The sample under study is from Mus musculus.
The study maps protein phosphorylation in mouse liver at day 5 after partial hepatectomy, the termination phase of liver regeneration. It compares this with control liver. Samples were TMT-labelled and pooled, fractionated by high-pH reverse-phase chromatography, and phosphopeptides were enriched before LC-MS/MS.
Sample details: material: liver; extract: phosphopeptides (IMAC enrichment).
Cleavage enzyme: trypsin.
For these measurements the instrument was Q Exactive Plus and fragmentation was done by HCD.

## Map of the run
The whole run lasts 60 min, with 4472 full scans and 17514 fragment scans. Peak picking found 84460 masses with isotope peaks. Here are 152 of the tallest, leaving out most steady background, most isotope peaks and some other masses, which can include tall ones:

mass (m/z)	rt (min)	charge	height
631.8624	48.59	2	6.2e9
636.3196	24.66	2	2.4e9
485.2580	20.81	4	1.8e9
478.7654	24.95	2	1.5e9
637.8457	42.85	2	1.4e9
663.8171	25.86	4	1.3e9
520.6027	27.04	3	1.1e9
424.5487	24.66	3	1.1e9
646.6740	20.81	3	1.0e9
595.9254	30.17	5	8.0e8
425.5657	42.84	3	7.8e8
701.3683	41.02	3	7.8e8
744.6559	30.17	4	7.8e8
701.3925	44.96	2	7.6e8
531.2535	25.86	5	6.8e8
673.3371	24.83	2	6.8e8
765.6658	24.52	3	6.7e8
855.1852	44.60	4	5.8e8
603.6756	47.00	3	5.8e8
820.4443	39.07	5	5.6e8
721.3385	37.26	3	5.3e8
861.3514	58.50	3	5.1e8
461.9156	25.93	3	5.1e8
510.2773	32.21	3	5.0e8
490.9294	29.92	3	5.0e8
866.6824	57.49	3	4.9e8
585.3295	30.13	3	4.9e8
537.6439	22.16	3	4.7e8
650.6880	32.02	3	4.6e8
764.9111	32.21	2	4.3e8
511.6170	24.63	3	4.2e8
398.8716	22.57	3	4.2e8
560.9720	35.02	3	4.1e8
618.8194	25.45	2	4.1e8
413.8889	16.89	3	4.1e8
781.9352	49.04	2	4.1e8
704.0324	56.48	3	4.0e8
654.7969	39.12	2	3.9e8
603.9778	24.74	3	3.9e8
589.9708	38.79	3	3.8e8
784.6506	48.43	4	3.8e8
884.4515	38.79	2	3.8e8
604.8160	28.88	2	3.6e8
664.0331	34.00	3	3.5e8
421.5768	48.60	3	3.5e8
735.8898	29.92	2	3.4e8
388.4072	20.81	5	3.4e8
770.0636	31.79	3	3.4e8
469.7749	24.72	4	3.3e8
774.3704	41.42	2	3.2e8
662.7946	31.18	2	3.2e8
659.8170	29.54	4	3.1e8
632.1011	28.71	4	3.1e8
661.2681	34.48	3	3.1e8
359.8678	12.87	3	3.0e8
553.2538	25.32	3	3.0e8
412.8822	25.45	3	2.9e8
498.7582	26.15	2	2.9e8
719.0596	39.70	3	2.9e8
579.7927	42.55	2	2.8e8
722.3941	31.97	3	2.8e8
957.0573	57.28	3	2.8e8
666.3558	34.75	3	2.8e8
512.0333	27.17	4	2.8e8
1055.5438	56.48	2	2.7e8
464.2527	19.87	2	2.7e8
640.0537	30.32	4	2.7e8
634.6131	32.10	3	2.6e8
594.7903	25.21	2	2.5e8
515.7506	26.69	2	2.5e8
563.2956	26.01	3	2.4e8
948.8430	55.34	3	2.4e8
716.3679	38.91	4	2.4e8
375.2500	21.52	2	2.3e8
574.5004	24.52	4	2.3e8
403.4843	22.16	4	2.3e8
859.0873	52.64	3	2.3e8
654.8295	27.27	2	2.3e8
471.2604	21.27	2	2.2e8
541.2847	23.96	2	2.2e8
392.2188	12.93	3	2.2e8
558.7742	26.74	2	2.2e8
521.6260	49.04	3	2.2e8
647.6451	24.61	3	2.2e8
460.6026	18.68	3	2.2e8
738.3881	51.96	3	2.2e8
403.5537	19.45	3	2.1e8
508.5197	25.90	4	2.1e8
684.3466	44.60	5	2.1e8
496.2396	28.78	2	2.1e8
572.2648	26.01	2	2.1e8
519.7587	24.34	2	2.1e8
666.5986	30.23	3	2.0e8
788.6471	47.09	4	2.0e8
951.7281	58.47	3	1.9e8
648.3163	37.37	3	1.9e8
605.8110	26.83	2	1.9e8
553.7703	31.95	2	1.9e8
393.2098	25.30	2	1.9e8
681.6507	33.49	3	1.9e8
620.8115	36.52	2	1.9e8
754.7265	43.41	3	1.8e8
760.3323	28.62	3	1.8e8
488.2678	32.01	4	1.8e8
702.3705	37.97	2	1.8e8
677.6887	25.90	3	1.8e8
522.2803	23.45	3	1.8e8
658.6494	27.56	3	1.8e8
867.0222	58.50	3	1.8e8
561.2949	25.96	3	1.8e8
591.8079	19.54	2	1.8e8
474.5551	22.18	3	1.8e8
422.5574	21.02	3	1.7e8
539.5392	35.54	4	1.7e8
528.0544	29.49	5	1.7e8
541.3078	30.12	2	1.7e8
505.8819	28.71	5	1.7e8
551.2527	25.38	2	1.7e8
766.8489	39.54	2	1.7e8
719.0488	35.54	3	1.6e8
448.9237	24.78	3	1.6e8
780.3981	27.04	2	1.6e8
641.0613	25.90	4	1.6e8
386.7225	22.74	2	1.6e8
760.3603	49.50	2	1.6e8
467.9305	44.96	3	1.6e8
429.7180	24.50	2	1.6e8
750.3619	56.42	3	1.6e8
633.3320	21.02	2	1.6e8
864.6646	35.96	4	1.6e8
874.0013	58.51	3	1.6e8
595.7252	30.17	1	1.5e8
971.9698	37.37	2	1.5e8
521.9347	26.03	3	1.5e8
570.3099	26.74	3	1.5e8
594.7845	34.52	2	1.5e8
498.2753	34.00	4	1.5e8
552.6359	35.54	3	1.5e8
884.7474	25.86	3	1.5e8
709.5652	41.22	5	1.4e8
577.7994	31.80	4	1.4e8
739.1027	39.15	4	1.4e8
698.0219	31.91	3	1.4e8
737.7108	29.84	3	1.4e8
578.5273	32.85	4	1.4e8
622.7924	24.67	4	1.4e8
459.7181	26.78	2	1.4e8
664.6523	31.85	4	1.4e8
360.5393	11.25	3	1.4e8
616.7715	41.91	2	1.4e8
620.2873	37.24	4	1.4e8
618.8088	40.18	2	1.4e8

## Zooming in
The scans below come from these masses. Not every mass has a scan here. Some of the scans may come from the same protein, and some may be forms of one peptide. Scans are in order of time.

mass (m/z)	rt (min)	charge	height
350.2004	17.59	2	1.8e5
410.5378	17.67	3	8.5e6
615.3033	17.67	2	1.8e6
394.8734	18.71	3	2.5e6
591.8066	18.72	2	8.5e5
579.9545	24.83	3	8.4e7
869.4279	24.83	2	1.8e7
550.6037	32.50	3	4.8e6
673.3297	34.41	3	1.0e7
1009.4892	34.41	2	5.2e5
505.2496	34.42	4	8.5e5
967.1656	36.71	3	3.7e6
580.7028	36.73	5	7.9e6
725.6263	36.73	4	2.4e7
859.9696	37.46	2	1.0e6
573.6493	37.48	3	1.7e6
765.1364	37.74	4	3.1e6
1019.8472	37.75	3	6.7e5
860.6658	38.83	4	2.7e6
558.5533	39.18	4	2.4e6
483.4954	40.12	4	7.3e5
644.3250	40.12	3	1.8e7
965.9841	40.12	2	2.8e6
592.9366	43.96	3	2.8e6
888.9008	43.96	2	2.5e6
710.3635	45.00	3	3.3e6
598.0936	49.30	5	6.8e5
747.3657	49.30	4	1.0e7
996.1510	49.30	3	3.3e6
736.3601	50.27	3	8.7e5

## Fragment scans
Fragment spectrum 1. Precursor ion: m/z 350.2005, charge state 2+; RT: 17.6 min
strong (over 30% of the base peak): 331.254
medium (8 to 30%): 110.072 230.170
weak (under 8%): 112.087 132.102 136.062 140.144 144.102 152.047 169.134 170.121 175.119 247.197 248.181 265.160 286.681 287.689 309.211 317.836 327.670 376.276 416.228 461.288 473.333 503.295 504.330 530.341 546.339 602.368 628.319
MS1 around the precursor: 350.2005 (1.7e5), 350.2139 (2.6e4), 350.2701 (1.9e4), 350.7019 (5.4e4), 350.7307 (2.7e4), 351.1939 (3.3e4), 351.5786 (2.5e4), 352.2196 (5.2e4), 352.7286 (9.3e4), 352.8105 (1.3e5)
Peak labels: none made
Top candidate: none found

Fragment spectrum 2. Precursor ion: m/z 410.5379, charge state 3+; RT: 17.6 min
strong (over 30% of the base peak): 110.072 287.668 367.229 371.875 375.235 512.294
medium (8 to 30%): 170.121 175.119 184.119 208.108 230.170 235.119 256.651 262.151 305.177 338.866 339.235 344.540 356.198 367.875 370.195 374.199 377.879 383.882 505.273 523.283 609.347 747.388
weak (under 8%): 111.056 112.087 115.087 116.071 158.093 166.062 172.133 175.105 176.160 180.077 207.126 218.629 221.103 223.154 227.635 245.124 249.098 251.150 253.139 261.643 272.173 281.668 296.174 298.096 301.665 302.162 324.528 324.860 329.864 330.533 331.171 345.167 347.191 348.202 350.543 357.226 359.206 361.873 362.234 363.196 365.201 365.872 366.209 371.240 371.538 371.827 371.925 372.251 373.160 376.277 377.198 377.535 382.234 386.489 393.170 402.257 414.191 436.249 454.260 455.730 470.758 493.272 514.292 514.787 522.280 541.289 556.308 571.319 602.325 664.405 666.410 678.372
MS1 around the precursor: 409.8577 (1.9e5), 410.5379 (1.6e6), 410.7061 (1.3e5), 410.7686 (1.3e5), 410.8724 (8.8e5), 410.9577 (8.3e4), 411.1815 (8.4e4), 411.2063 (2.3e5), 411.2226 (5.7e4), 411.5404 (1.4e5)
Peak labels: y1 +R at 175.119, y2 +S at 262.151, y3 +I at 375.235, y4 +H at 512.294, y4^2 at 256.651, y5 +P at 609.347, y5^2 at 305.177, b1 +[TMT6plex]-H at 367.229, b1^2 at 184.119, b2 +S at 454.260, b2^2 at 227.635, y1-NH3 at 158.093, y2-NH3 at 245.124, y3-H2O at 357.226, y5-H2O^2 at 296.174, y6-H3PO4 at 678.372, b2-H2O at 436.249, b2-H2O^2 at 218.629, b3-H3PO4 at 523.283, a1 at 339.235, precursor-H3PO4^3 at 377.879, int(PH-CO) at 207.126, int(HI-CO) at 223.154, int(PH) at 235.119, int(HI) at 251.150, int(PHI) at 348.202, immonium H at 110.072, immonium R-NH3 at 112.087, cleaved tag at 230.170
Top candidate: [TMT6plex]-HSS[Phospho]PHISR
Chance of being right: 0.95
Other candidates: none

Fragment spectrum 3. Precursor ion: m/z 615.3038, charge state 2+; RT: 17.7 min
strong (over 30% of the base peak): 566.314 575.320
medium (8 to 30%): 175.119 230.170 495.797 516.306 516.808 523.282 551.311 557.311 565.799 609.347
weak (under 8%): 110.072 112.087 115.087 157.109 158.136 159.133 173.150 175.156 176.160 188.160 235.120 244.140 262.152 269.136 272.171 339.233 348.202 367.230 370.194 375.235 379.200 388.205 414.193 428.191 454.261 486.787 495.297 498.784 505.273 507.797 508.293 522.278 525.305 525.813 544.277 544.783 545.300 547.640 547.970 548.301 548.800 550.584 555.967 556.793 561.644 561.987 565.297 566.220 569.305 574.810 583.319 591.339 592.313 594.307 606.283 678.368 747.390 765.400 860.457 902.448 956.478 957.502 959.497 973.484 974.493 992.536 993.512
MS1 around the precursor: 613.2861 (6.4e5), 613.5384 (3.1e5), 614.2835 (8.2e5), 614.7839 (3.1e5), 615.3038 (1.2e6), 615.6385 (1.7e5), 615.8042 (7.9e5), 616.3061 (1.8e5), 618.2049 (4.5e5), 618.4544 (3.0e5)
The same neutral mass as scan 2, in a different charge state and at about the same time. Shared peaks include that scan's b1, b2, y1, y2, y3 and y5.
Peak labels: y1 +R at 175.119, y2 +S at 262.152, y3 +I at 375.235, y5 +PH at 609.347, b1 +[TMT6plex]-H at 367.230, b2 +S at 454.261, b5^2 +S[Phospho]PH at 428.191, y1-H2O at 157.109, y2-H2O at 244.140, y5-H2O at 591.339, y6-H3PO4 at 678.368, y7-H3PO4 at 765.400, b3-H3PO4 at 523.282, b5-H3PO4^2 at 379.200, a1 at 339.233, precursor-H3PO4^2 at 566.314, int(PHI) at 348.202, immonium H at 110.072, immonium R-NH3 at 112.087, cleaved tag at 230.170
Top candidate: [TMT6plex]-HSS[Phospho]PHISR
Chance of being right: 0.99
Other candidates: none

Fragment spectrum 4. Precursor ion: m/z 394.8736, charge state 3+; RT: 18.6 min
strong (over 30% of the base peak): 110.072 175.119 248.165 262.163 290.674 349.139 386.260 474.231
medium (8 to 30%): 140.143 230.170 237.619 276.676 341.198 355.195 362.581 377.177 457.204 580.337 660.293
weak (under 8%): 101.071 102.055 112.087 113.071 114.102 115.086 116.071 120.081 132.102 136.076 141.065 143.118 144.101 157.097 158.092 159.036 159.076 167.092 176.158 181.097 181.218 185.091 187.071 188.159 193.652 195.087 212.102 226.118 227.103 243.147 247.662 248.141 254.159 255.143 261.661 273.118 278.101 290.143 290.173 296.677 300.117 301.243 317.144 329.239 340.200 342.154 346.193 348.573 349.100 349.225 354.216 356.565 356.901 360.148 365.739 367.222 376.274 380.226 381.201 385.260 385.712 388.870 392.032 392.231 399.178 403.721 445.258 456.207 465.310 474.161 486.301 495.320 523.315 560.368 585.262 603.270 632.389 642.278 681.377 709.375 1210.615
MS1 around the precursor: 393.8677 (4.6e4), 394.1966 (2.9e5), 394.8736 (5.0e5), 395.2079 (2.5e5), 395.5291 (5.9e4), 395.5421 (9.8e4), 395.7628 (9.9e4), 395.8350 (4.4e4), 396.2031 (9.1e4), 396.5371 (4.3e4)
Peak labels: y1 +R at 175.119, y2 +D at 290.143, y3 +S at 377.177, y4 +P at 474.231, y4^2 at 237.619, y5 +E at 603.270, y6 +G at 660.293, y7^2 +H at 399.178, b1 +[TMT6plex]-V at 329.239, b2 +G at 386.260, b3 +H at 523.315, b3^2 at 262.163, b4 +G at 580.337, b4^2 at 290.674, b5^2 +E at 355.195, b6^2 +P at 403.721, y1-NH3 at 158.092, y2-NH3 at 273.118, y3-NH3 at 360.148, y4-NH3 at 457.204, y5-H2O at 585.262, y6-H2O at 642.278, b5-H2O^2 at 346.193, a1 at 301.243, a3 at 495.320, precursor-H2O^3 at 388.870, int(PS-CO) at 157.097, int(GE-CO) at 159.076, int(GH-CO) at 167.092, int(PS) at 185.091, int(GE) at 187.071, int(GH) at 195.087, int(EP) at 227.103, int(PSD) at 300.117, immonium E at 102.055, immonium H at 110.072, immonium R-NH3 at 112.087, cleaved tag at 230.170
Top candidate: [TMT6plex]-VGHGEPSDR
Chance of being right: 0.99
Other candidates: none

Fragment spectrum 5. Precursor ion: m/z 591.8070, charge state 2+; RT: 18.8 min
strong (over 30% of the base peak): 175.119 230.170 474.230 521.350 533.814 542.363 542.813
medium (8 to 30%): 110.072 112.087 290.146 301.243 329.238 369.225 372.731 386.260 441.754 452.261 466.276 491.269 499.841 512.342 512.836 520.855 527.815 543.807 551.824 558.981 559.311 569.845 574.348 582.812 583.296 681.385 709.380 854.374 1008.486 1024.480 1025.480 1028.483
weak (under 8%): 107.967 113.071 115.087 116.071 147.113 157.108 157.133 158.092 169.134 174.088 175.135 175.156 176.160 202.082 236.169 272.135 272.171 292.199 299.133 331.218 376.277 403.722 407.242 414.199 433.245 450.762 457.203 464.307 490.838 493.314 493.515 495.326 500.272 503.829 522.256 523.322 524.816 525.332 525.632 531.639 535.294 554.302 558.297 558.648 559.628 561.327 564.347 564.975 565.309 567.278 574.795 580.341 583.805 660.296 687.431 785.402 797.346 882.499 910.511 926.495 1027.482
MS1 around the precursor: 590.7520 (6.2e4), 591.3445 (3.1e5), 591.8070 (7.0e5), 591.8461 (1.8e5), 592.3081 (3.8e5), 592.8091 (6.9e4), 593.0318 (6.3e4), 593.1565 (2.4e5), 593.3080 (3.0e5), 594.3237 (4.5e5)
Same neutral mass as scan 4, at another charge and at about the same time. Shared peaks include that scan's b2, b3, b4, b6^2, y1, y2, y4 and y6.
Peak labels: y1 +R at 175.119, y2 +D at 290.146, y4 +PS at 474.230, y6 +GE at 660.296, y7 +H at 797.346, y8 +G at 854.374, b1 +[TMT6plex]-V at 329.238, b2 +G at 386.260, b3 +H at 523.322, b4 +G at 580.341, b5 +E at 709.380, b6^2 +P at 403.722, b8 +SD at 1008.486, y1-H2O at 157.108, y1-NH3 at 158.092, y2-H2O at 272.135, y4-NH3 at 457.203, a1 at 301.243, a3 at 495.326, a5 at 681.385, precursor-NH3^2 at 583.296, immonium H at 110.072, immonium R-NH3 at 112.087, cleaved tag at 230.170
Top candidate: [TMT6plex]-VGHGEPSDR
Chance of being right: 0.99
Other candidates: none

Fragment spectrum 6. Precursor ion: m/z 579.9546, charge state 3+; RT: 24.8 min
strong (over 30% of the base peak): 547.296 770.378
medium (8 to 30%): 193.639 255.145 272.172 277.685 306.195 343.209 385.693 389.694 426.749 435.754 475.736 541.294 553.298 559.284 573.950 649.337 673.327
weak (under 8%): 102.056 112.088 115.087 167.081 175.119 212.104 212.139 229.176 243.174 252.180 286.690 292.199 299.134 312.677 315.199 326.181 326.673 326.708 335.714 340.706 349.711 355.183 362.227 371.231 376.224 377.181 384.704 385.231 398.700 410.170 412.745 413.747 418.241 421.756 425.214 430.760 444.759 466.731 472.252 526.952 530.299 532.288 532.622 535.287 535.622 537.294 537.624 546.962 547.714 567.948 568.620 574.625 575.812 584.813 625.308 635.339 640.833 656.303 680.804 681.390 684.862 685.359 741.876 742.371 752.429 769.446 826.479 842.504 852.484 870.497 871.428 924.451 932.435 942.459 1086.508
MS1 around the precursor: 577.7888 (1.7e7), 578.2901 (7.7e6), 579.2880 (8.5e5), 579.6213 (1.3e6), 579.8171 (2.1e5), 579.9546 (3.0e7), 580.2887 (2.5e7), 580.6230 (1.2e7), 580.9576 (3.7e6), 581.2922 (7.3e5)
Peak labels: y1 +R at 175.119, y2 +P at 272.172, y3 +A at 343.209, y4 +E at 472.252, y5 +S at 559.284, y6 +N at 673.327, y7 +P at 770.378, y7^2 at 385.693, y8 +T at 871.428, y9 +A at 942.459, y11 +GS at 1086.508, b1^2 +[TMT6plex]-R at 193.639, b2^2 +V at 243.174, b3^2 +S[Phospho] at 326.673, b4^2 +G at 355.183, b5^2 +S at 398.700, y2-NH3 at 255.145, y3-NH3 at 326.181, y6-NH3 at 656.303, y7-NH3^2 at 377.181, y9-H2O at 924.451, b3-H3PO4^2 at 277.685, b4-H3PO4^2 at 306.195, b5-H3PO4^2 at 349.711, b5-H2O^2 at 389.694, b6-H3PO4 at 769.446, b6-H3PO4^2 at 385.231, b6-H2O^2 at 425.214, b7-H3PO4 at 870.497, b7-H3PO4^2 at 435.754, b7-H2O^2 at 475.736, b10-H3PO4^2 at 584.813, b11-H3PO4^2 at 649.337, b12-H3PO4^2 at 684.862, precursor-H3PO4^3 at 547.296, precursor-H2O^3 at 573.950, int(PN) at 212.104, int(PNS) at 299.134, immonium E at 102.056, immonium R-NH3 at 112.088
Top candidate: [TMT6plex]-RVS[Phospho]GSATPNSEAPR
Chance of being right: 0.99
Other candidates: none

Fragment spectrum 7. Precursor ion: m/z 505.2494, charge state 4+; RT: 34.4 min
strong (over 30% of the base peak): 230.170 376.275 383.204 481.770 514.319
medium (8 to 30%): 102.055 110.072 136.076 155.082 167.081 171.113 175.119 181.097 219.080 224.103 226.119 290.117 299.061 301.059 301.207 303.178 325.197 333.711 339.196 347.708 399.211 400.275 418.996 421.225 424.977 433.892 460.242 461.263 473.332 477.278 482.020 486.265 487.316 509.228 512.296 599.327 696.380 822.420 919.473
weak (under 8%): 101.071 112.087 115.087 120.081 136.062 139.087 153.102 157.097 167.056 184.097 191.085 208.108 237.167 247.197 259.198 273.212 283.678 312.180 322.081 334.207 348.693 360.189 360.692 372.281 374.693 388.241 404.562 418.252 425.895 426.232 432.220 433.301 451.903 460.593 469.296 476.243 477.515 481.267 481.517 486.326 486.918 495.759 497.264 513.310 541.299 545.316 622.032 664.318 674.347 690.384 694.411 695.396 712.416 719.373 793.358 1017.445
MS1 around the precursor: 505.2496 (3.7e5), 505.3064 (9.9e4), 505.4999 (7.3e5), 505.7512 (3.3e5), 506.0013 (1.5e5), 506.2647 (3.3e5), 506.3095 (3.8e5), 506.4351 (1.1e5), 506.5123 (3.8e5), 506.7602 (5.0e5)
Peak labels: y1 +R at 175.119, y2 +H at 312.180, y3 +S at 399.211, y4 +L at 512.296, y5 +S at 599.327, y6 +P at 696.380, y6^2 at 348.693, y9 +PGS[Phospho] at 1017.445, y9^2 at 509.228, b1 +[TMT6plex]-A at 301.207, b2 +V at 400.275, b3 +N at 514.319, b5 +PT at 712.416, y7-H3PO4^2 at 383.204, y8-H3PO4 at 822.420, y9-H3PO4 at 919.473, y9-H3PO4^2 at 460.242, y10-H3PO4^2 at 495.759, b5-H2O at 694.411, b5-NH3 at 695.396, a1 at 273.212, a2 at 372.281, a3 at 486.326, int(APG) at 226.119, int(M[Oxidation]AA) at 290.117, int(PGS[Phospho]) at 322.081, immonium H at 110.072, immonium R-NH3 at 112.087, cleaved tag at 230.170
Top candidate: [TMT6plex]-AVNPTM[Oxidation]AAPGS[Phospho]PSLSHR
Chance of being right: 0.99
Other candidates: none

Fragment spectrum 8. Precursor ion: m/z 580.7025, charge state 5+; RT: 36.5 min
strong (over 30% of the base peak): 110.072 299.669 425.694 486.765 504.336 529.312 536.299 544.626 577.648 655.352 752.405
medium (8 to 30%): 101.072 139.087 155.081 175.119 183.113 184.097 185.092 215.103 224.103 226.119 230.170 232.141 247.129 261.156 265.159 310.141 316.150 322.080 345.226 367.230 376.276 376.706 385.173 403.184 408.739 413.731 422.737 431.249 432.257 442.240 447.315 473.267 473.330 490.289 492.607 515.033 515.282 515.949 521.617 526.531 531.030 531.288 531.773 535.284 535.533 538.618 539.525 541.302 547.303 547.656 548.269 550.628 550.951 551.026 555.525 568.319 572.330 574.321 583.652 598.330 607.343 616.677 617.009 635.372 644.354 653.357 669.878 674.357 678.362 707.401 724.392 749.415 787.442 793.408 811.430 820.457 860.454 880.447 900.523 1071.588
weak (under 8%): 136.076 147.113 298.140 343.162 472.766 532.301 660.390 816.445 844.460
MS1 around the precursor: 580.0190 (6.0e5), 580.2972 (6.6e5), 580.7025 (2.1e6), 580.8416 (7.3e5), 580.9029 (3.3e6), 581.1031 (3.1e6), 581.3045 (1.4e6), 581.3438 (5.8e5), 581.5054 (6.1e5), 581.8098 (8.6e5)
Peak labels: y1 +R at 175.119, y2 +G at 232.141, y3 +L at 345.226, y4 +S at 432.257, y5 +P at 529.312, y5^2 at 265.159, y8^2 +PGS[Phospho] at 425.694, b1 +[TMT6plex]-H at 367.230, b5 at 707.401, b6 +H at 844.460, b6^2 at 422.737, b7^2 +Q at 486.765, b8 +V at 1071.588, b8^2 at 536.299, b11^2 +PGL at 669.878, b12^3 +H at 492.607, b13^3 +S at 521.617, b14^3 +S at 550.628, b15^3 +V at 583.652, b16^3 +V at 616.677, y6-H3PO4 at 598.330, y6-H3PO4^2 at 299.669, y7-H3PO4 at 655.352, y8-H3PO4 at 752.405, y8-H3PO4^2 at 376.706, b6-H2O^2 at 413.731, b14-H2O^2 at 816.445, int(PG) at 155.081, int(PS) at 185.092, int(PGS[Phospho]) at 322.080, immonium Q at 101.072, immonium H at 110.072, cleaved tag at 230.170, b16^3 isotope at 617.009
Top candidate: [TMT6plex]-HPVGSHQVPGLHSSVVTTPGS[Phospho]PSLGR
Chance of being right: 0.99
Other candidates: none

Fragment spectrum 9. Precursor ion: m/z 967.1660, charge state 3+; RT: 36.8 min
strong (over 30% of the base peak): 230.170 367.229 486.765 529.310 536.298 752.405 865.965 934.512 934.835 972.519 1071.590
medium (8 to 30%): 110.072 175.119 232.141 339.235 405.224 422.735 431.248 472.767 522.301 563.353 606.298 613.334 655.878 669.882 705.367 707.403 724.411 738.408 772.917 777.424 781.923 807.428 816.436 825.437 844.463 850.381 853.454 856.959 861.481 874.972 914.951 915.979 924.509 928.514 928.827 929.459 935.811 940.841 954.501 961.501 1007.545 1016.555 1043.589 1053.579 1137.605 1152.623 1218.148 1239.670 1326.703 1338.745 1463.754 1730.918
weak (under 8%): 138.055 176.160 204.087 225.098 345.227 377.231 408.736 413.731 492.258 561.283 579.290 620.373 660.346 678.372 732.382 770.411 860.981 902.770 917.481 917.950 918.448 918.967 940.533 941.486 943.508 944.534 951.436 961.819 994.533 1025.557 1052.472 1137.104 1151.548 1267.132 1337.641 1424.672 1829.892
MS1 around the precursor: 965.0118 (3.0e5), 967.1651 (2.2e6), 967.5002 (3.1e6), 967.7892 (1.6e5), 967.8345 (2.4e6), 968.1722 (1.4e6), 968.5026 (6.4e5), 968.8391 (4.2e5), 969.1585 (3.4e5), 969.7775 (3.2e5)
Same neutral mass as scan 8, at another charge and at about the same time. The peaks in common include that scan's b7^2, b8, b8^2, b11^2, y1, y2, y3 and y5.
Peak labels: y1 +R at 175.119, y2 +G at 232.141, y3 +L at 345.227, y5 +PS at 529.310, y8 +PGS[Phospho] at 850.381, y9 +T at 951.436, y10 +T at 1052.472, y11 +V at 1151.548, y13 +SV at 1337.641, y14 +S at 1424.672, y18^2 at 914.951, y25^2 at 1267.132, b1 +[TMT6plex]-H at 367.229, b3 +PV at 563.353, b4 +G at 620.373, b5 +S at 707.403, b6 +H at 844.463, b6^2 at 422.735, b7 +Q at 972.519, b7^2 at 486.765, b8 +V at 1071.590, b8^2 at 536.298, b10^2 +PG at 613.334, b11 +L at 1338.745, b11^2 at 669.882, b12^2 +H at 738.408, b13^2 +S at 781.923, b14^2 +S at 825.437, b15^2 +V at 874.972, b16^2 +V at 924.509, b18^2 +TT at 1025.557, y8-H3PO4 at 752.405, y9-H3PO4 at 853.454, y13-H3PO4 at 1239.670, y14-H3PO4 at 1326.703, y15-H3PO4 at 1463.754, y15-H3PO4^2 at 732.382, y25-H3PO4^2 at 1218.148, b6-H2O^2 at 413.731, b8-H2O at 1053.579, b13-H2O^2 at 772.917, b14-H2O^2 at 816.436, b15-H2O at 1730.918, b15-H2O^2 at 865.965, b18-H2O^2 at 1016.555, b21-H3PO4^2 at 1137.104, a1 at 339.235, a8 at 1043.589, precursor-H3PO4^3 at 934.512, int(SH) at 225.098, int(PGLH) at 405.224, int(PGLHS) at 492.258, int(PGLHSS) at 579.290, int(PVGSHQ) at 606.298, immonium H at 110.072, cleaved tag at 230.170, b21-H3PO4^2 isotope at 1137.605
Top candidate: [TMT6plex]-HPVGSHQVPGLHSSVVTTPGS[Phospho]PSLGR
Chance of being right: 0.99
Other candidates: none

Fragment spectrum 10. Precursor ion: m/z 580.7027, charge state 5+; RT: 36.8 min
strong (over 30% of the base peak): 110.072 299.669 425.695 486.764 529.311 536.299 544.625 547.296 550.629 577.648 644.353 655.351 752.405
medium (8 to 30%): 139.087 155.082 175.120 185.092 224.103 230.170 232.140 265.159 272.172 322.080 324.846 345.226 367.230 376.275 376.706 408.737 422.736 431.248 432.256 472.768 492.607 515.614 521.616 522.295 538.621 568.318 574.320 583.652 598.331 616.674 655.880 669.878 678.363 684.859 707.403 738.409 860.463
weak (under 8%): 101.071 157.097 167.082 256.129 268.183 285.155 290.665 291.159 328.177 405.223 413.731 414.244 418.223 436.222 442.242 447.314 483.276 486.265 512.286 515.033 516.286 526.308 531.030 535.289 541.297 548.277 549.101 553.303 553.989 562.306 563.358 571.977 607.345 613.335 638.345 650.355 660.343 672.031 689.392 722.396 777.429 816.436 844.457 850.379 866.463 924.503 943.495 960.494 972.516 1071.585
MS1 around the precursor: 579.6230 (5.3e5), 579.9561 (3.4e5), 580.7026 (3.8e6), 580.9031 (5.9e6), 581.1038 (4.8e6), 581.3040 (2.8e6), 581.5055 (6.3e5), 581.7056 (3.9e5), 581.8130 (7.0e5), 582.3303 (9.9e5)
Same neutral mass as scan 9, in a different charge state and at about the same time. Shared peaks include that scan's b11^2, b12^2, b16^2, y1, y2, y3, y5 and y8.
Peak labels: y1 +R at 175.120, y2 +G at 232.140, y3 +L at 345.226, y4 +S at 432.256, y5 +P at 529.311, y5^2 at 265.159, y8 +PGS[Phospho] at 850.379, y8^2 at 425.695, b1 +[TMT6plex]-H at 367.230, b5 at 707.403, b6 +H at 844.457, b6^2 at 422.736, b7 +Q at 972.516, b7^2 at 486.764, b7^3 at 324.846, b8 +V at 1071.585, b8^2 at 536.299, b10^2 +PG at 613.335, b11^2 +L at 669.878, b12^2 +H at 738.409, b12^3 at 492.607, b13^3 +S at 521.616, b14^3 +S at 550.629, b15^3 +V at 583.652, b16^2 +V at 924.503, b16^3 at 616.674, b17^3 +T at 650.355, y4-H2O at 414.244, y5-NH3 at 512.286, y6-H3PO4 at 598.331, y6-H3PO4^2 at 299.669, y7-H3PO4 at 655.351, y7-H3PO4^2 at 328.177, y8-H3PO4 at 752.405, y8-H3PO4^2 at 376.706, b5-H2O at 689.392, b6-H2O^2 at 413.731, b14-H2O^2 at 816.436, b15-NH3^2 at 866.463, int(PG) at 155.082, int(VG) at 157.097, int(PS-H2O) at 167.082, int(PS) at 185.092, int(TPG) at 256.129, int(PGS[Phospho]) at 322.080, int(PGLH) at 405.223, immonium Q at 101.071, immonium H at 110.072, cleaved tag at 230.170
Top candidate: [TMT6plex]-HPVGSHQVPGLHSSVVTTPGS[Phospho]PSLGR
Chance of being right: 0.99
Other candidates: none

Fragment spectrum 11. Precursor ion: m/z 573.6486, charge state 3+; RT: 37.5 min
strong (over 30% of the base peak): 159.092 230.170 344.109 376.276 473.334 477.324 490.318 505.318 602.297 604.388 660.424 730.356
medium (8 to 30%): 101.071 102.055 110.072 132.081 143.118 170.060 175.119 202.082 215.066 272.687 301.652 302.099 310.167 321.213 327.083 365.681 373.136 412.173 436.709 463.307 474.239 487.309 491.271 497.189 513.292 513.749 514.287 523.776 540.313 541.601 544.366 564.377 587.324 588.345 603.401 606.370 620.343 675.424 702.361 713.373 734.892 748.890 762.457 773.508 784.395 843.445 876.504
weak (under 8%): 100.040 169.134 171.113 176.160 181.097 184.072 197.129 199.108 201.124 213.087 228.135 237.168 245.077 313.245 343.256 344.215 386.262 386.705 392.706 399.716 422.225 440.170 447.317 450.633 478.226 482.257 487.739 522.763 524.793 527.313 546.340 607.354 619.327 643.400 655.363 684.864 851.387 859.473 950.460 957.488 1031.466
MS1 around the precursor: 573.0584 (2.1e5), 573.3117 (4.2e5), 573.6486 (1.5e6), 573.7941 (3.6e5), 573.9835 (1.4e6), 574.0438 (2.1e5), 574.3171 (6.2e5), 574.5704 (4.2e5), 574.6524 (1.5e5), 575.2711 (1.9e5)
Peak labels: y1 +K[TMT6plex] at 376.276, y2 +E at 505.318, y3 +V at 604.388, y4 +A at 675.424, y5 +S at 762.457, y6 +N at 876.504, b2 +[TMT6plex]-DE at 474.239, b3 +Q at 602.297, b4 +Q at 730.356, b5 +I at 843.445, b6 +N at 957.488, y2-H2O at 487.309, y6-NH3 at 859.473, a4 at 702.361, immonium Q at 101.071, immonium E at 102.055, cleaved tag at 230.170
Top candidate: [TMT6plex]-DEQQINSAVEK[TMT6plex]
Chance of being right: 0.99
Other candidates: none

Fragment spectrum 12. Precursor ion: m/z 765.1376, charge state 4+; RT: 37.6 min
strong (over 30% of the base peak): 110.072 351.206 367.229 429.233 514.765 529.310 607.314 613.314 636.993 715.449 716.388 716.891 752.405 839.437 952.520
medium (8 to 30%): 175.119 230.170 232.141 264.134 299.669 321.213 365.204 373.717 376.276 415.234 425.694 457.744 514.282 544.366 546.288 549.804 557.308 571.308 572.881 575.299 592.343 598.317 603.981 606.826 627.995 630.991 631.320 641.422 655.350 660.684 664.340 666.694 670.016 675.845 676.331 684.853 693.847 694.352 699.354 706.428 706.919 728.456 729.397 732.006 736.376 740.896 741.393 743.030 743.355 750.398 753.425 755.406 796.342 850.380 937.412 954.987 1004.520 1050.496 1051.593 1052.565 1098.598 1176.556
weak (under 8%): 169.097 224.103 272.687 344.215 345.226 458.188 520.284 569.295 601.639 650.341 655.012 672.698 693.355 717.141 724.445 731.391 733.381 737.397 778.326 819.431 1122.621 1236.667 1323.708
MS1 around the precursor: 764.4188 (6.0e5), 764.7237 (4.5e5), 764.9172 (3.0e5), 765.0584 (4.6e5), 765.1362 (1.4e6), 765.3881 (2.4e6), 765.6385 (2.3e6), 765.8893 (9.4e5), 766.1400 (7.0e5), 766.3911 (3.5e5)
Peak labels: y1 +R at 175.119, y2 +G at 232.141, y3 +L at 345.226, y5 +PS at 529.310, y8 +PGS[Phospho] at 850.380, y8^2 at 425.694, y9 +S at 937.412, y10 +I at 1050.496, b1 +[TMT6plex]-H at 367.229, b4 +PGA at 592.343, b5 +H at 729.397, b5^2 at 365.204, b6^2 +Q at 429.233, b7^2 +G at 457.744, b8^2 +N at 514.765, b9^2 +L at 571.308, b10^2 +A at 606.826, b11^2 +S at 650.341, b13^2 +SL at 750.398, b14^3 +H at 546.288, b15^3 +S at 575.299, b16^3 +N at 613.314, b17^2 +A at 954.987, b17^3 at 636.993, b18^2 +V at 1004.520, b18^3 at 670.016, y4-NH3 at 415.234, y6-H3PO4^2 at 299.669, y7-H3PO4 at 655.350, y8-H3PO4 at 752.405, y10-H3PO4 at 952.520, y11-H3PO4 at 1051.593, y12-H3PO4 at 1122.621, y13-H3PO4 at 1236.667, y14-H3PO4 at 1323.708, b10-NH3^2 at 598.317, b12-H2O^2 at 684.853, b13-H2O^2 at 741.393, immonium H at 110.072, cleaved tag at 230.170
Top candidate: [TMT6plex]-HPGAHQGNLASSLHSNAVISPGS[Phospho]PSLGR
Chance of being right: 0.99
Other candidates: none

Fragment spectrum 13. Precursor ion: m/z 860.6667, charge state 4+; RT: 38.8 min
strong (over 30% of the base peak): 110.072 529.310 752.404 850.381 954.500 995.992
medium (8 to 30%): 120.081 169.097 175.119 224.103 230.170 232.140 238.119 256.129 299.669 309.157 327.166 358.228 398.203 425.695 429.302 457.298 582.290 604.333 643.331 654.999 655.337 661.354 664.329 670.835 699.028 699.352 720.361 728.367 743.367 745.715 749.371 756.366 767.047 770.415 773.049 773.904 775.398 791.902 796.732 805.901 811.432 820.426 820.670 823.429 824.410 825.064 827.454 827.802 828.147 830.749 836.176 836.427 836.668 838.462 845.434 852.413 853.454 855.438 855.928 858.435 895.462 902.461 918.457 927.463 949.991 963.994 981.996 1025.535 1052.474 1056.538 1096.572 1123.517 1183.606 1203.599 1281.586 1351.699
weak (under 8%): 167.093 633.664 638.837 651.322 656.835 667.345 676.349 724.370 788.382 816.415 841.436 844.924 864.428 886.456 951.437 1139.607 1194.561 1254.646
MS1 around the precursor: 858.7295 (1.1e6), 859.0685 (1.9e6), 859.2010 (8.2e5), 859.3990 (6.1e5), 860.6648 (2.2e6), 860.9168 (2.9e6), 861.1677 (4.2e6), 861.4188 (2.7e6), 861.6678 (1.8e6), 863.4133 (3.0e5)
Peak labels: y1 +R at 175.119, y2 +G at 232.140, y5 +PSL at 529.310, y8 +PGS[Phospho] at 850.381, y8^2 at 425.695, y9 +T at 951.437, y10 +T at 1052.474, y11 +A at 1123.517, y12 +A at 1194.561, y13 +S at 1281.586, b1 +[TMT6plex]-Q at 358.228, b2 +V at 457.298, b3 +M[Oxidation] at 604.333, b4 +G at 661.354, b6 +PS at 845.434, b7 +G at 902.461, b9 +PG at 1056.538, b10 +F at 1203.599, b11^2 +H at 670.835, b12^2 +G at 699.352, b13^2 +N at 756.366, b14^2 +V at 805.901, b15^2 +V at 855.438, b17^2 +SG at 927.463, b18^2 +H at 995.992, b18^3 at 664.329, b20^3 +PA at 720.361, b21^3 +S at 749.371, b22^3 +A at 773.049, b23^3 +A at 796.732, y6-H3PO4^2 at 299.669, y8-H3PO4 at 752.404, y9-H3PO4 at 853.454, y10-H3PO4 at 954.500, y11-H3PO4 at 1025.535, y12-H3PO4 at 1096.572, y13-H3PO4 at 1183.606, y14-H3PO4 at 1254.646, y15-H3PO4 at 1351.699, y15-H3PO4^2 at 676.349, b7-CH4SO at 838.462, b10-CH4SO at 1139.607, b17-H2O^2 at 918.457, a2 at 429.302, precursor-H3PO4^4 at 836.176, int(PA) at 169.097, int(PAS-H2O) at 238.119, int(PAS) at 256.129, int(PASA) at 327.166, int(PASAA) at 398.203, immonium H at 110.072, immonium F at 120.081, cleaved tag at 230.170, precursor-H3PO4^4 isotope at 836.427
Top candidate: [TMT6plex]-QVM[Oxidation]GPSGPGFHGNVVSGHPASAATTPGS[Phospho]PSLGR
Chance of being right: 0.99
Other candidates: none

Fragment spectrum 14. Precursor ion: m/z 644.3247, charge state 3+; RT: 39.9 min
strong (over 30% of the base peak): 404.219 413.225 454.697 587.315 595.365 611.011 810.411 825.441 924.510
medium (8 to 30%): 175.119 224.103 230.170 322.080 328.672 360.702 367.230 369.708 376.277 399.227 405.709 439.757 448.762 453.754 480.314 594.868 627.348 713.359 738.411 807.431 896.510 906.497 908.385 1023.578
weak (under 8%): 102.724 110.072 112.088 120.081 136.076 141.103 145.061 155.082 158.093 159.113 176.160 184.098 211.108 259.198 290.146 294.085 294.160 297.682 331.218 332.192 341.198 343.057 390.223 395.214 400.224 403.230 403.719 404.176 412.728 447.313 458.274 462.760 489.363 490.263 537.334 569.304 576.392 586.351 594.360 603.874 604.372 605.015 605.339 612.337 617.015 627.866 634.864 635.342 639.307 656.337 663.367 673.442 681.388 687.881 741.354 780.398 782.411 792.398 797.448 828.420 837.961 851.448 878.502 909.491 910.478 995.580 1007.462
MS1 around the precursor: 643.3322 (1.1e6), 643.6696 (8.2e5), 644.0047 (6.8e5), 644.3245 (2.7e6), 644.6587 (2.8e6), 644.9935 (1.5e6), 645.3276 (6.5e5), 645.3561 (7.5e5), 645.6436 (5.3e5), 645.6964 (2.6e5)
Peak labels: y1 +R at 175.119, y2 +D at 290.146, y3 +L at 403.230, y4 +S at 490.263, y5 +P at 587.315, y5^2 at 294.160, y8 +PGS[Phospho] at 908.385, y8^2 at 454.697, y9 +V at 1007.462, b1 +[TMT6plex]-H at 367.230, b2 +L at 480.314, b3 +G at 537.334, b4 +G at 594.360, b4^2 at 297.682, b5 +S at 681.388, b5^2 at 341.198, b6 +G at 738.411, b6^2 at 369.708, b7 +S at 825.441, b7^2 at 413.225, b8 +V at 924.510, b8^2 at 462.760, b9 +V at 1023.578, y1-NH3 at 158.093, y5-H2O at 569.304, y6-H3PO4 at 656.337, y6-H3PO4^2 at 328.672, y7-H3PO4 at 713.359, y8-H3PO4 at 810.411, y8-H3PO4^2 at 405.709, b5-H2O^2 at 332.192, b6-H2O^2 at 360.702, b7-H2O at 807.431, b7-H2O^2 at 404.219, b8-H2O at 906.497, b8-H2O^2 at 453.754, a7 at 797.448, a8 at 896.510, a9 at 995.580, int(GS) at 145.061, int(PG) at 155.082, int(PGS[Phospho]) at 322.080, immonium H at 110.072, immonium R-NH3 at 112.088, cleaved tag at 230.170
Top candidate: [TMT6plex]-HLGGSGSVVPGS[Phospho]PSLDR
Chance of being right: 0.99
Other candidates: none

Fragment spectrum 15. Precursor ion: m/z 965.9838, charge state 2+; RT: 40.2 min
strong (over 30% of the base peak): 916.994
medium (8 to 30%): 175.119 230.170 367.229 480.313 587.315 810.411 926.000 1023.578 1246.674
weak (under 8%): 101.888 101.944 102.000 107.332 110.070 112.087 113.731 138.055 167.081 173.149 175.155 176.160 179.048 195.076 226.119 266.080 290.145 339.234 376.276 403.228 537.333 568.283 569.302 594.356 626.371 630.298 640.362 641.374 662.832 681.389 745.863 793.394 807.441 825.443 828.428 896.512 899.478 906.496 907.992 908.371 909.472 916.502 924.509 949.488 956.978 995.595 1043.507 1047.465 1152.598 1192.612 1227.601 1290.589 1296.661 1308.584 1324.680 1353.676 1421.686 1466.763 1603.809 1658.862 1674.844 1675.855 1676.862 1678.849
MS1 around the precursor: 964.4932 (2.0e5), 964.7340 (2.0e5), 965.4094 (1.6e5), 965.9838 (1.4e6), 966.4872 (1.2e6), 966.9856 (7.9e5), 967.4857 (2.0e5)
Same neutral mass as scan 14, at another charge and at about the same time. The peaks in common include that scan's b5, b7, b8, b9, y1, y2, y3 and y5.
Peak labels: y1 +R at 175.119, y2 +D at 290.145, y3 +L at 403.228, y5 +PS at 587.315, b1 +[TMT6plex]-H at 367.229, b2 +L at 480.313, b3 +G at 537.333, b4 +G at 594.356, b5 +S at 681.389, b7 +GS at 825.443, b8 +V at 924.509, b9 +V at 1023.578, y5-H2O at 569.302, y8-H3PO4 at 810.411, y9-H3PO4 at 909.472, y12-H3PO4 at 1152.598, y14-H3PO4 at 1296.661, y15-H3PO4 at 1353.676, y16-H3PO4 at 1466.763, b8-H2O at 906.496, b12-H3PO4 at 1246.674, b16-H3PO4 at 1658.862, a1 at 339.234, a8 at 896.512, precursor-H3PO4^2 at 916.994, precursor-H2O^2 at 956.978, immonium H at 110.070, immonium R-NH3 at 112.087, cleaved tag at 230.170
Top candidate: [TMT6plex]-HLGGSGSVVPGS[Phospho]PSLDR
Chance of being right: 0.99
Other candidates: none

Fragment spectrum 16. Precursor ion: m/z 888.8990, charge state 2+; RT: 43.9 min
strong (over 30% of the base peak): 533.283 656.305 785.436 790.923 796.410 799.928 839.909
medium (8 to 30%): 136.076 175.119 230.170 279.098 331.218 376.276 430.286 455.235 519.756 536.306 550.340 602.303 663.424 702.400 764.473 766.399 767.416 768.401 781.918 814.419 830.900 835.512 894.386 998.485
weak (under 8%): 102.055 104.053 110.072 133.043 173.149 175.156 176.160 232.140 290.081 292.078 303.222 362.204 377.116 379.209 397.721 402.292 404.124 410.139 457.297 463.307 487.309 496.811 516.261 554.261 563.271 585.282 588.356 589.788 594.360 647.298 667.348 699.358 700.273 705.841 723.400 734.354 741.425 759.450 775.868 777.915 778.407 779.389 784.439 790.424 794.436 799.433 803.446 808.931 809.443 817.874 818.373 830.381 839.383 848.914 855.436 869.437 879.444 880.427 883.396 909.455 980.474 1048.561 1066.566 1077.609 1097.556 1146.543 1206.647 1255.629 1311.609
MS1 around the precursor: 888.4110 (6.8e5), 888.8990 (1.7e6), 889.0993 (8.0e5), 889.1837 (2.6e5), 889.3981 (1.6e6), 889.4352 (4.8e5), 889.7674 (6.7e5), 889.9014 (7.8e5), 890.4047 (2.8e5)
Peak labels: y1 +R at 175.119, y2 +G at 232.140, y3 +F at 379.209, y5 +PG at 533.283, y8 +PPS[Phospho] at 894.386, b1 +[TMT6plex]-T at 331.218, b2 +V at 430.286, b3 +G at 487.309, b4 +T at 588.356, b5 +N at 702.400, b7 +T[Phospho]P at 980.474, y5-NH3 at 516.261, y6-H3PO4 at 602.303, y7-H3PO4 at 699.358, y8-H3PO4 at 796.410, b6-H3PO4 at 785.436, b9-H3PO4 at 1146.543, a1 at 303.222, a2 at 402.292, precursor-H3PO4^2 at 839.909, cleaved tag at 230.170
Top candidate: [TMT6plex]-TVGTNT[Phospho]PPS[Phospho]PGFGR
Chance of being right: 0.99
Other candidates: none

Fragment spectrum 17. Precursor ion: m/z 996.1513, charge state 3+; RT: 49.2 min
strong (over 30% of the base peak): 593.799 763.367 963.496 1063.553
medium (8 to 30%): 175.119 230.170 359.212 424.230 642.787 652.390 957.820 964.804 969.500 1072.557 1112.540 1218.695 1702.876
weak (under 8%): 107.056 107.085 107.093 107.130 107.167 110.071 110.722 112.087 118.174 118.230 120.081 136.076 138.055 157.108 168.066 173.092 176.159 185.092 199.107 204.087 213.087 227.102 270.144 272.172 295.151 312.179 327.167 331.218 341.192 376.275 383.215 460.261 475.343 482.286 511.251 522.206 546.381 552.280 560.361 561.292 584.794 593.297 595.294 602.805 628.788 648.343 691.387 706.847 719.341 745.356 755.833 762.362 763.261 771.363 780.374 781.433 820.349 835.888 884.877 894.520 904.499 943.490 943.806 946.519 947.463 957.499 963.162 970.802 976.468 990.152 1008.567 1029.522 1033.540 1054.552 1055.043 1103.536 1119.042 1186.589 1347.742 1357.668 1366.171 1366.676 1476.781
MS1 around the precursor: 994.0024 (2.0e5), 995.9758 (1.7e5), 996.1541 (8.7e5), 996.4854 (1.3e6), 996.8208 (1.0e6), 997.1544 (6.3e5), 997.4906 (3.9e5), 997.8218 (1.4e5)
Peak labels: y1 +R at 175.119, y2 +H at 312.179, y3 +A at 383.215, y4 +V at 482.286, y6 +GL at 652.390, y7 +E at 781.433, y8 +L at 894.520, y9 +N at 1008.567, y11 +PL at 1218.695, y12 +E at 1347.742, y13 +E at 1476.781, y15 +PE at 1702.876, y19^2 at 1112.540, b1 +[TMT6plex]-E at 359.212, b2 +T at 460.261, b4 +TS at 648.343, b5 +D at 763.367, b8^2 +PSR at 552.280, b9^2 +T[Phospho] at 642.787, b11^2 +PE at 755.833, b12^2 +E at 820.349, b13^2 +E at 884.877, y1-H2O at 157.108, y2-NH3 at 295.151, y19-H3PO4^2 at 1063.553, b5-H2O at 745.356, b9-H3PO4 at 1186.589, b9-H3PO4^2 at 593.799, b11-H3PO4^2 at 706.847, b12-H3PO4^2 at 771.363, b13-H3PO4^2 at 835.888, b18-H3PO4^2 at 1119.042, b23-H3PO4^2 at 1357.668, a1 at 331.218, precursor-H3PO4^3 at 963.496, precursor-H2O^3 at 990.152, int(PS) at 185.092, int(PE-CO) at 199.107, int(DP) at 213.087, int(PE) at 227.102, int(PSR) at 341.192, int(PSRT[Phospho]) at 522.206, immonium H at 110.071, immonium R-NH3 at 112.087, cleaved tag at 230.170
Top candidate: [TMT6plex]-ETTSDPSRT[Phospho]PEEEPLNLEGLVAHR
Chance of being right: 0.99
Other candidates: none

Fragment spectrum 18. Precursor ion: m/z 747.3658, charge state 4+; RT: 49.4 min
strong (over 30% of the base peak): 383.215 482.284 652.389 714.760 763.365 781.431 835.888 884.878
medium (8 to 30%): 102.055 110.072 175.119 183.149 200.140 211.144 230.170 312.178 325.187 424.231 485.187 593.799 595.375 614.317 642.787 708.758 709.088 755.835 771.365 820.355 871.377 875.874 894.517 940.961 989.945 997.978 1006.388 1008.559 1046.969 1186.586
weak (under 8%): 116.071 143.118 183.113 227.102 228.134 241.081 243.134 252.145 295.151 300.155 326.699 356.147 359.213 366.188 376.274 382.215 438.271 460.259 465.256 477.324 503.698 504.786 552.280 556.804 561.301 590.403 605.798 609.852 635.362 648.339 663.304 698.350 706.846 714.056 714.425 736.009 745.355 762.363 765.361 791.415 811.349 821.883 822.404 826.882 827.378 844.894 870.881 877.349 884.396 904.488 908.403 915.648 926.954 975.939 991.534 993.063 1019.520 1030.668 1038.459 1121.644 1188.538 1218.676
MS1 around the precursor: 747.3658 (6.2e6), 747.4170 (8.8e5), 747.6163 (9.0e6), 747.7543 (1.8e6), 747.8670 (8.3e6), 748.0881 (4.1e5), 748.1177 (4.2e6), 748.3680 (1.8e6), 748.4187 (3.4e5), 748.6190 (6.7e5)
The same neutral mass as scan 17, in a different charge state and at about the same time. The peaks in common include that scan's y1, y2, y3, y4, y6, y7, y8 and y9.
Peak labels: y1 +R at 175.119, y2 +H at 312.178, y3 +A at 383.215, y4 +V at 482.284, y6 +GL at 652.389, y6^2 at 326.699, y7 +E at 781.431, y8 +L at 894.517, y9 +N at 1008.559, y9^2 at 504.786, y10 +L at 1121.644, y11^2 +P at 609.852, b1 +[TMT6plex]-E at 359.213, b2 +T at 460.259, b4 +TS at 648.339, b5 +D at 763.365, b8^2 +PSR at 552.280, b9^2 +T[Phospho] at 642.787, b11^2 +PE at 755.835, b12^2 +E at 820.355, b13^2 +E at 884.878, b15^2 +PL at 989.945, b16^2 +N at 1046.969, y2-NH3 at 295.151, y3-NH3 at 366.188, y4-NH3 at 465.256, y6-NH3 at 635.362, y7-H2O^2 at 382.215, y9-NH3 at 991.534, b5-H2O at 745.355, b9-H3PO4 at 1186.586, b9-H3PO4^2 at 593.799, b11-H3PO4^2 at 706.846, b12-H3PO4^2 at 771.365, b12-H2O^2 at 811.349, b13-H3PO4^2 at 835.888, b13-H2O^2 at 875.874, b15-H3PO4^2 at 940.961, b16-H3PO4^2 at 997.978, b16-NH3^2 at 1038.459, int(PL-CO) at 183.149, int(LN-CO) at 200.140, int(PL) at 211.144, int(PE) at 227.102, int(LN) at 228.134, int(LE) at 243.134, int(LEG) at 300.155, int(PLN) at 325.187, int(PEE) at 356.147, int(PLNL) at 438.271, int(PEEE) at 485.187, immonium E at 102.055, immonium H at 110.072, cleaved tag at 230.170
Top candidate: [TMT6plex]-ETTSDPSRT[Phospho]PEEEPLNLEGLVAHR
Chance of being right: 0.95
Other candidates: none

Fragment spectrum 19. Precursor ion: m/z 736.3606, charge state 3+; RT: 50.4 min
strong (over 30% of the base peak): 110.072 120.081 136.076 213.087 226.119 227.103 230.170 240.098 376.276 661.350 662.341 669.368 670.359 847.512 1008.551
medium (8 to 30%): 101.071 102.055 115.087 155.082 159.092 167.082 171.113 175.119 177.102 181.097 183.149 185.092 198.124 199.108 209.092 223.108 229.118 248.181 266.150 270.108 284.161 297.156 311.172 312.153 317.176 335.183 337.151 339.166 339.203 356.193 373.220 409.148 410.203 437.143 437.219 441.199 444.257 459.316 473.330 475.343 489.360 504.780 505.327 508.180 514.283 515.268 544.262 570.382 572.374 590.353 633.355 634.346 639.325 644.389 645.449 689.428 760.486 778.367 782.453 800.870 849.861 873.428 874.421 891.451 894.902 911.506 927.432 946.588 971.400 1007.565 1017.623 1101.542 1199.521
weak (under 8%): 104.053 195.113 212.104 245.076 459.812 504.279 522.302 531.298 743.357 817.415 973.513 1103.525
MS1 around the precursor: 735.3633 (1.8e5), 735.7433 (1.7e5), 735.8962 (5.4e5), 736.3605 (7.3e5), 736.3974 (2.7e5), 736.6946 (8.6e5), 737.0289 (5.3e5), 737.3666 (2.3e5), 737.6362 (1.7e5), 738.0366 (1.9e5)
Peak labels: y1 +R at 175.119, y3 +PT at 373.220, y4 +A at 444.257, y6 +PQ at 669.368, y7 +L at 782.453, y9 +PQ at 1007.565, b6 at 971.400, b8 +VE at 1199.521, y3-NH3 at 356.193, b3-H3PO4 at 514.283, b4-H3PO4 at 661.350, b6-H3PO4 at 873.428, b8-H3PO4 at 1101.542, int(PQA) at 297.156, int(PQL) at 339.203, int(PDVE) at 441.199, immonium Q at 101.071, immonium E at 102.055, immonium F at 120.081, cleaved tag at 230.170
Top candidate: [TMT6plex]-SQS[Phospho]FPDVEPQLPQAPTR isolated at M+1
Chance of being right: 0.60
Other candidates: [TMT6plex]-S[Phospho]QSFPDVEPQ[Deamidated]LPQAPTR (0.30); [TMT6plex]-S[Phospho]QSFPDVEPQLPQAPTR isolated at M+1 (0.05)

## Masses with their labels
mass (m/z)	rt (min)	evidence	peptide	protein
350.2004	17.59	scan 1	unknown	-
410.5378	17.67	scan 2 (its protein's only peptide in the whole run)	[TMT6plex]-HSS[Phospho]PHISR	Ccnt2 (rests on one peptide)
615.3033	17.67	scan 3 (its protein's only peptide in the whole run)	[TMT6plex]-HSS[Phospho]PHISR	Ccnt2 (rests on one peptide)
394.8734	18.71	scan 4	[TMT6plex]-VGHGEPSDR	Hsdl2
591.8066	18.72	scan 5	[TMT6plex]-VGHGEPSDR	Hsdl2
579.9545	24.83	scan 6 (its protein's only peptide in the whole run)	[TMT6plex]-RVS[Phospho]GSATPNSEAPR	Ddx51 (rests on one peptide)
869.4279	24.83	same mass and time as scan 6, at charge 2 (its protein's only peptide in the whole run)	[TMT6plex]-RVS[Phospho]GSATPNSEAPR	Ddx51 (rests on one peptide)
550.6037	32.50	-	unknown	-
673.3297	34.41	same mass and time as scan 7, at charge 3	[TMT6plex]-AVNPTM[Oxidation]AAPGS[Phospho]PSLSHR	Tns1
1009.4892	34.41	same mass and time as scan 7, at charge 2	[TMT6plex]-AVNPTM[Oxidation]AAPGS[Phospho]PSLSHR	Tns1
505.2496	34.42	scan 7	[TMT6plex]-AVNPTM[Oxidation]AAPGS[Phospho]PSLSHR	Tns1
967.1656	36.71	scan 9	[TMT6plex]-HPVGSHQVPGLHSSVVTTPGS[Phospho]PSLGR	Tns1
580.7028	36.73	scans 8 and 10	[TMT6plex]-HPVGSHQVPGLHSSVVTTPGS[Phospho]PSLGR	Tns1
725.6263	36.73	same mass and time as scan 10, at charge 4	[TMT6plex]-HPVGSHQVPGLHSSVVTTPGS[Phospho]PSLGR	Tns1
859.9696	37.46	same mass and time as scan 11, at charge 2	[TMT6plex]-DEQQINSAVEK[TMT6plex]	Hsdl2
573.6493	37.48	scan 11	[TMT6plex]-DEQQINSAVEK[TMT6plex]	Hsdl2
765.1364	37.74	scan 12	[TMT6plex]-HPGAHQGNLASSLHSNAVISPGS[Phospho]PSLGR	Tns1
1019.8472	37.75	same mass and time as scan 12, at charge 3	[TMT6plex]-HPGAHQGNLASSLHSNAVISPGS[Phospho]PSLGR	Tns1
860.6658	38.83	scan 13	[TMT6plex]-QVM[Oxidation]GPSGPGFHGNVVSGHPASAATTPGS[Phospho]PSLGR	Tns1
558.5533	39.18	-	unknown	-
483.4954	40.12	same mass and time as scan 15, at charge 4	[TMT6plex]-HLGGSGSVVPGS[Phospho]PSLDR	Tns1
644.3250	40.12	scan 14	[TMT6plex]-HLGGSGSVVPGS[Phospho]PSLDR	Tns1
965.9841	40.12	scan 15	[TMT6plex]-HLGGSGSVVPGS[Phospho]PSLDR	Tns1
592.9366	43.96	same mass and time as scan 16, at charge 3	[TMT6plex]-TVGTNT[Phospho]PPS[Phospho]PGFGR	Tns1
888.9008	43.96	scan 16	[TMT6plex]-TVGTNT[Phospho]PPS[Phospho]PGFGR	Tns1
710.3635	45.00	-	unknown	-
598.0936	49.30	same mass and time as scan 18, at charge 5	[TMT6plex]-ETTSDPSRT[Phospho]PEEEPLNLEGLVAHR	Tns1
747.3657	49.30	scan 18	[TMT6plex]-ETTSDPSRT[Phospho]PEEEPLNLEGLVAHR	Tns1
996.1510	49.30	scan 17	[TMT6plex]-ETTSDPSRT[Phospho]PEEEPLNLEGLVAHR	Tns1
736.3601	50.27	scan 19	[TMT6plex]-SQS[Phospho]FPDVEPQLPQAPTR isolated at M+1 (modification uncertain)	Tns1

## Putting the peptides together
- Scans 4, 5 and 11: 2 peptides of Hydroxysteroid dehydrogenase-like protein 2 (Hsdl2, Q2TPA8). These scans cover residues 77-87 and 428-436 of its 490 residues.
- Scans 7, 8, 9, 10, 12, 13, 14, 15, 16, 17, 18 and 19: 8 peptides of Tensin-1 (Tns1, E9Q0S6). These scans cover residues 790-806, 1007-1030, 1338-1351 and 1353-1473 of its 1888 residues.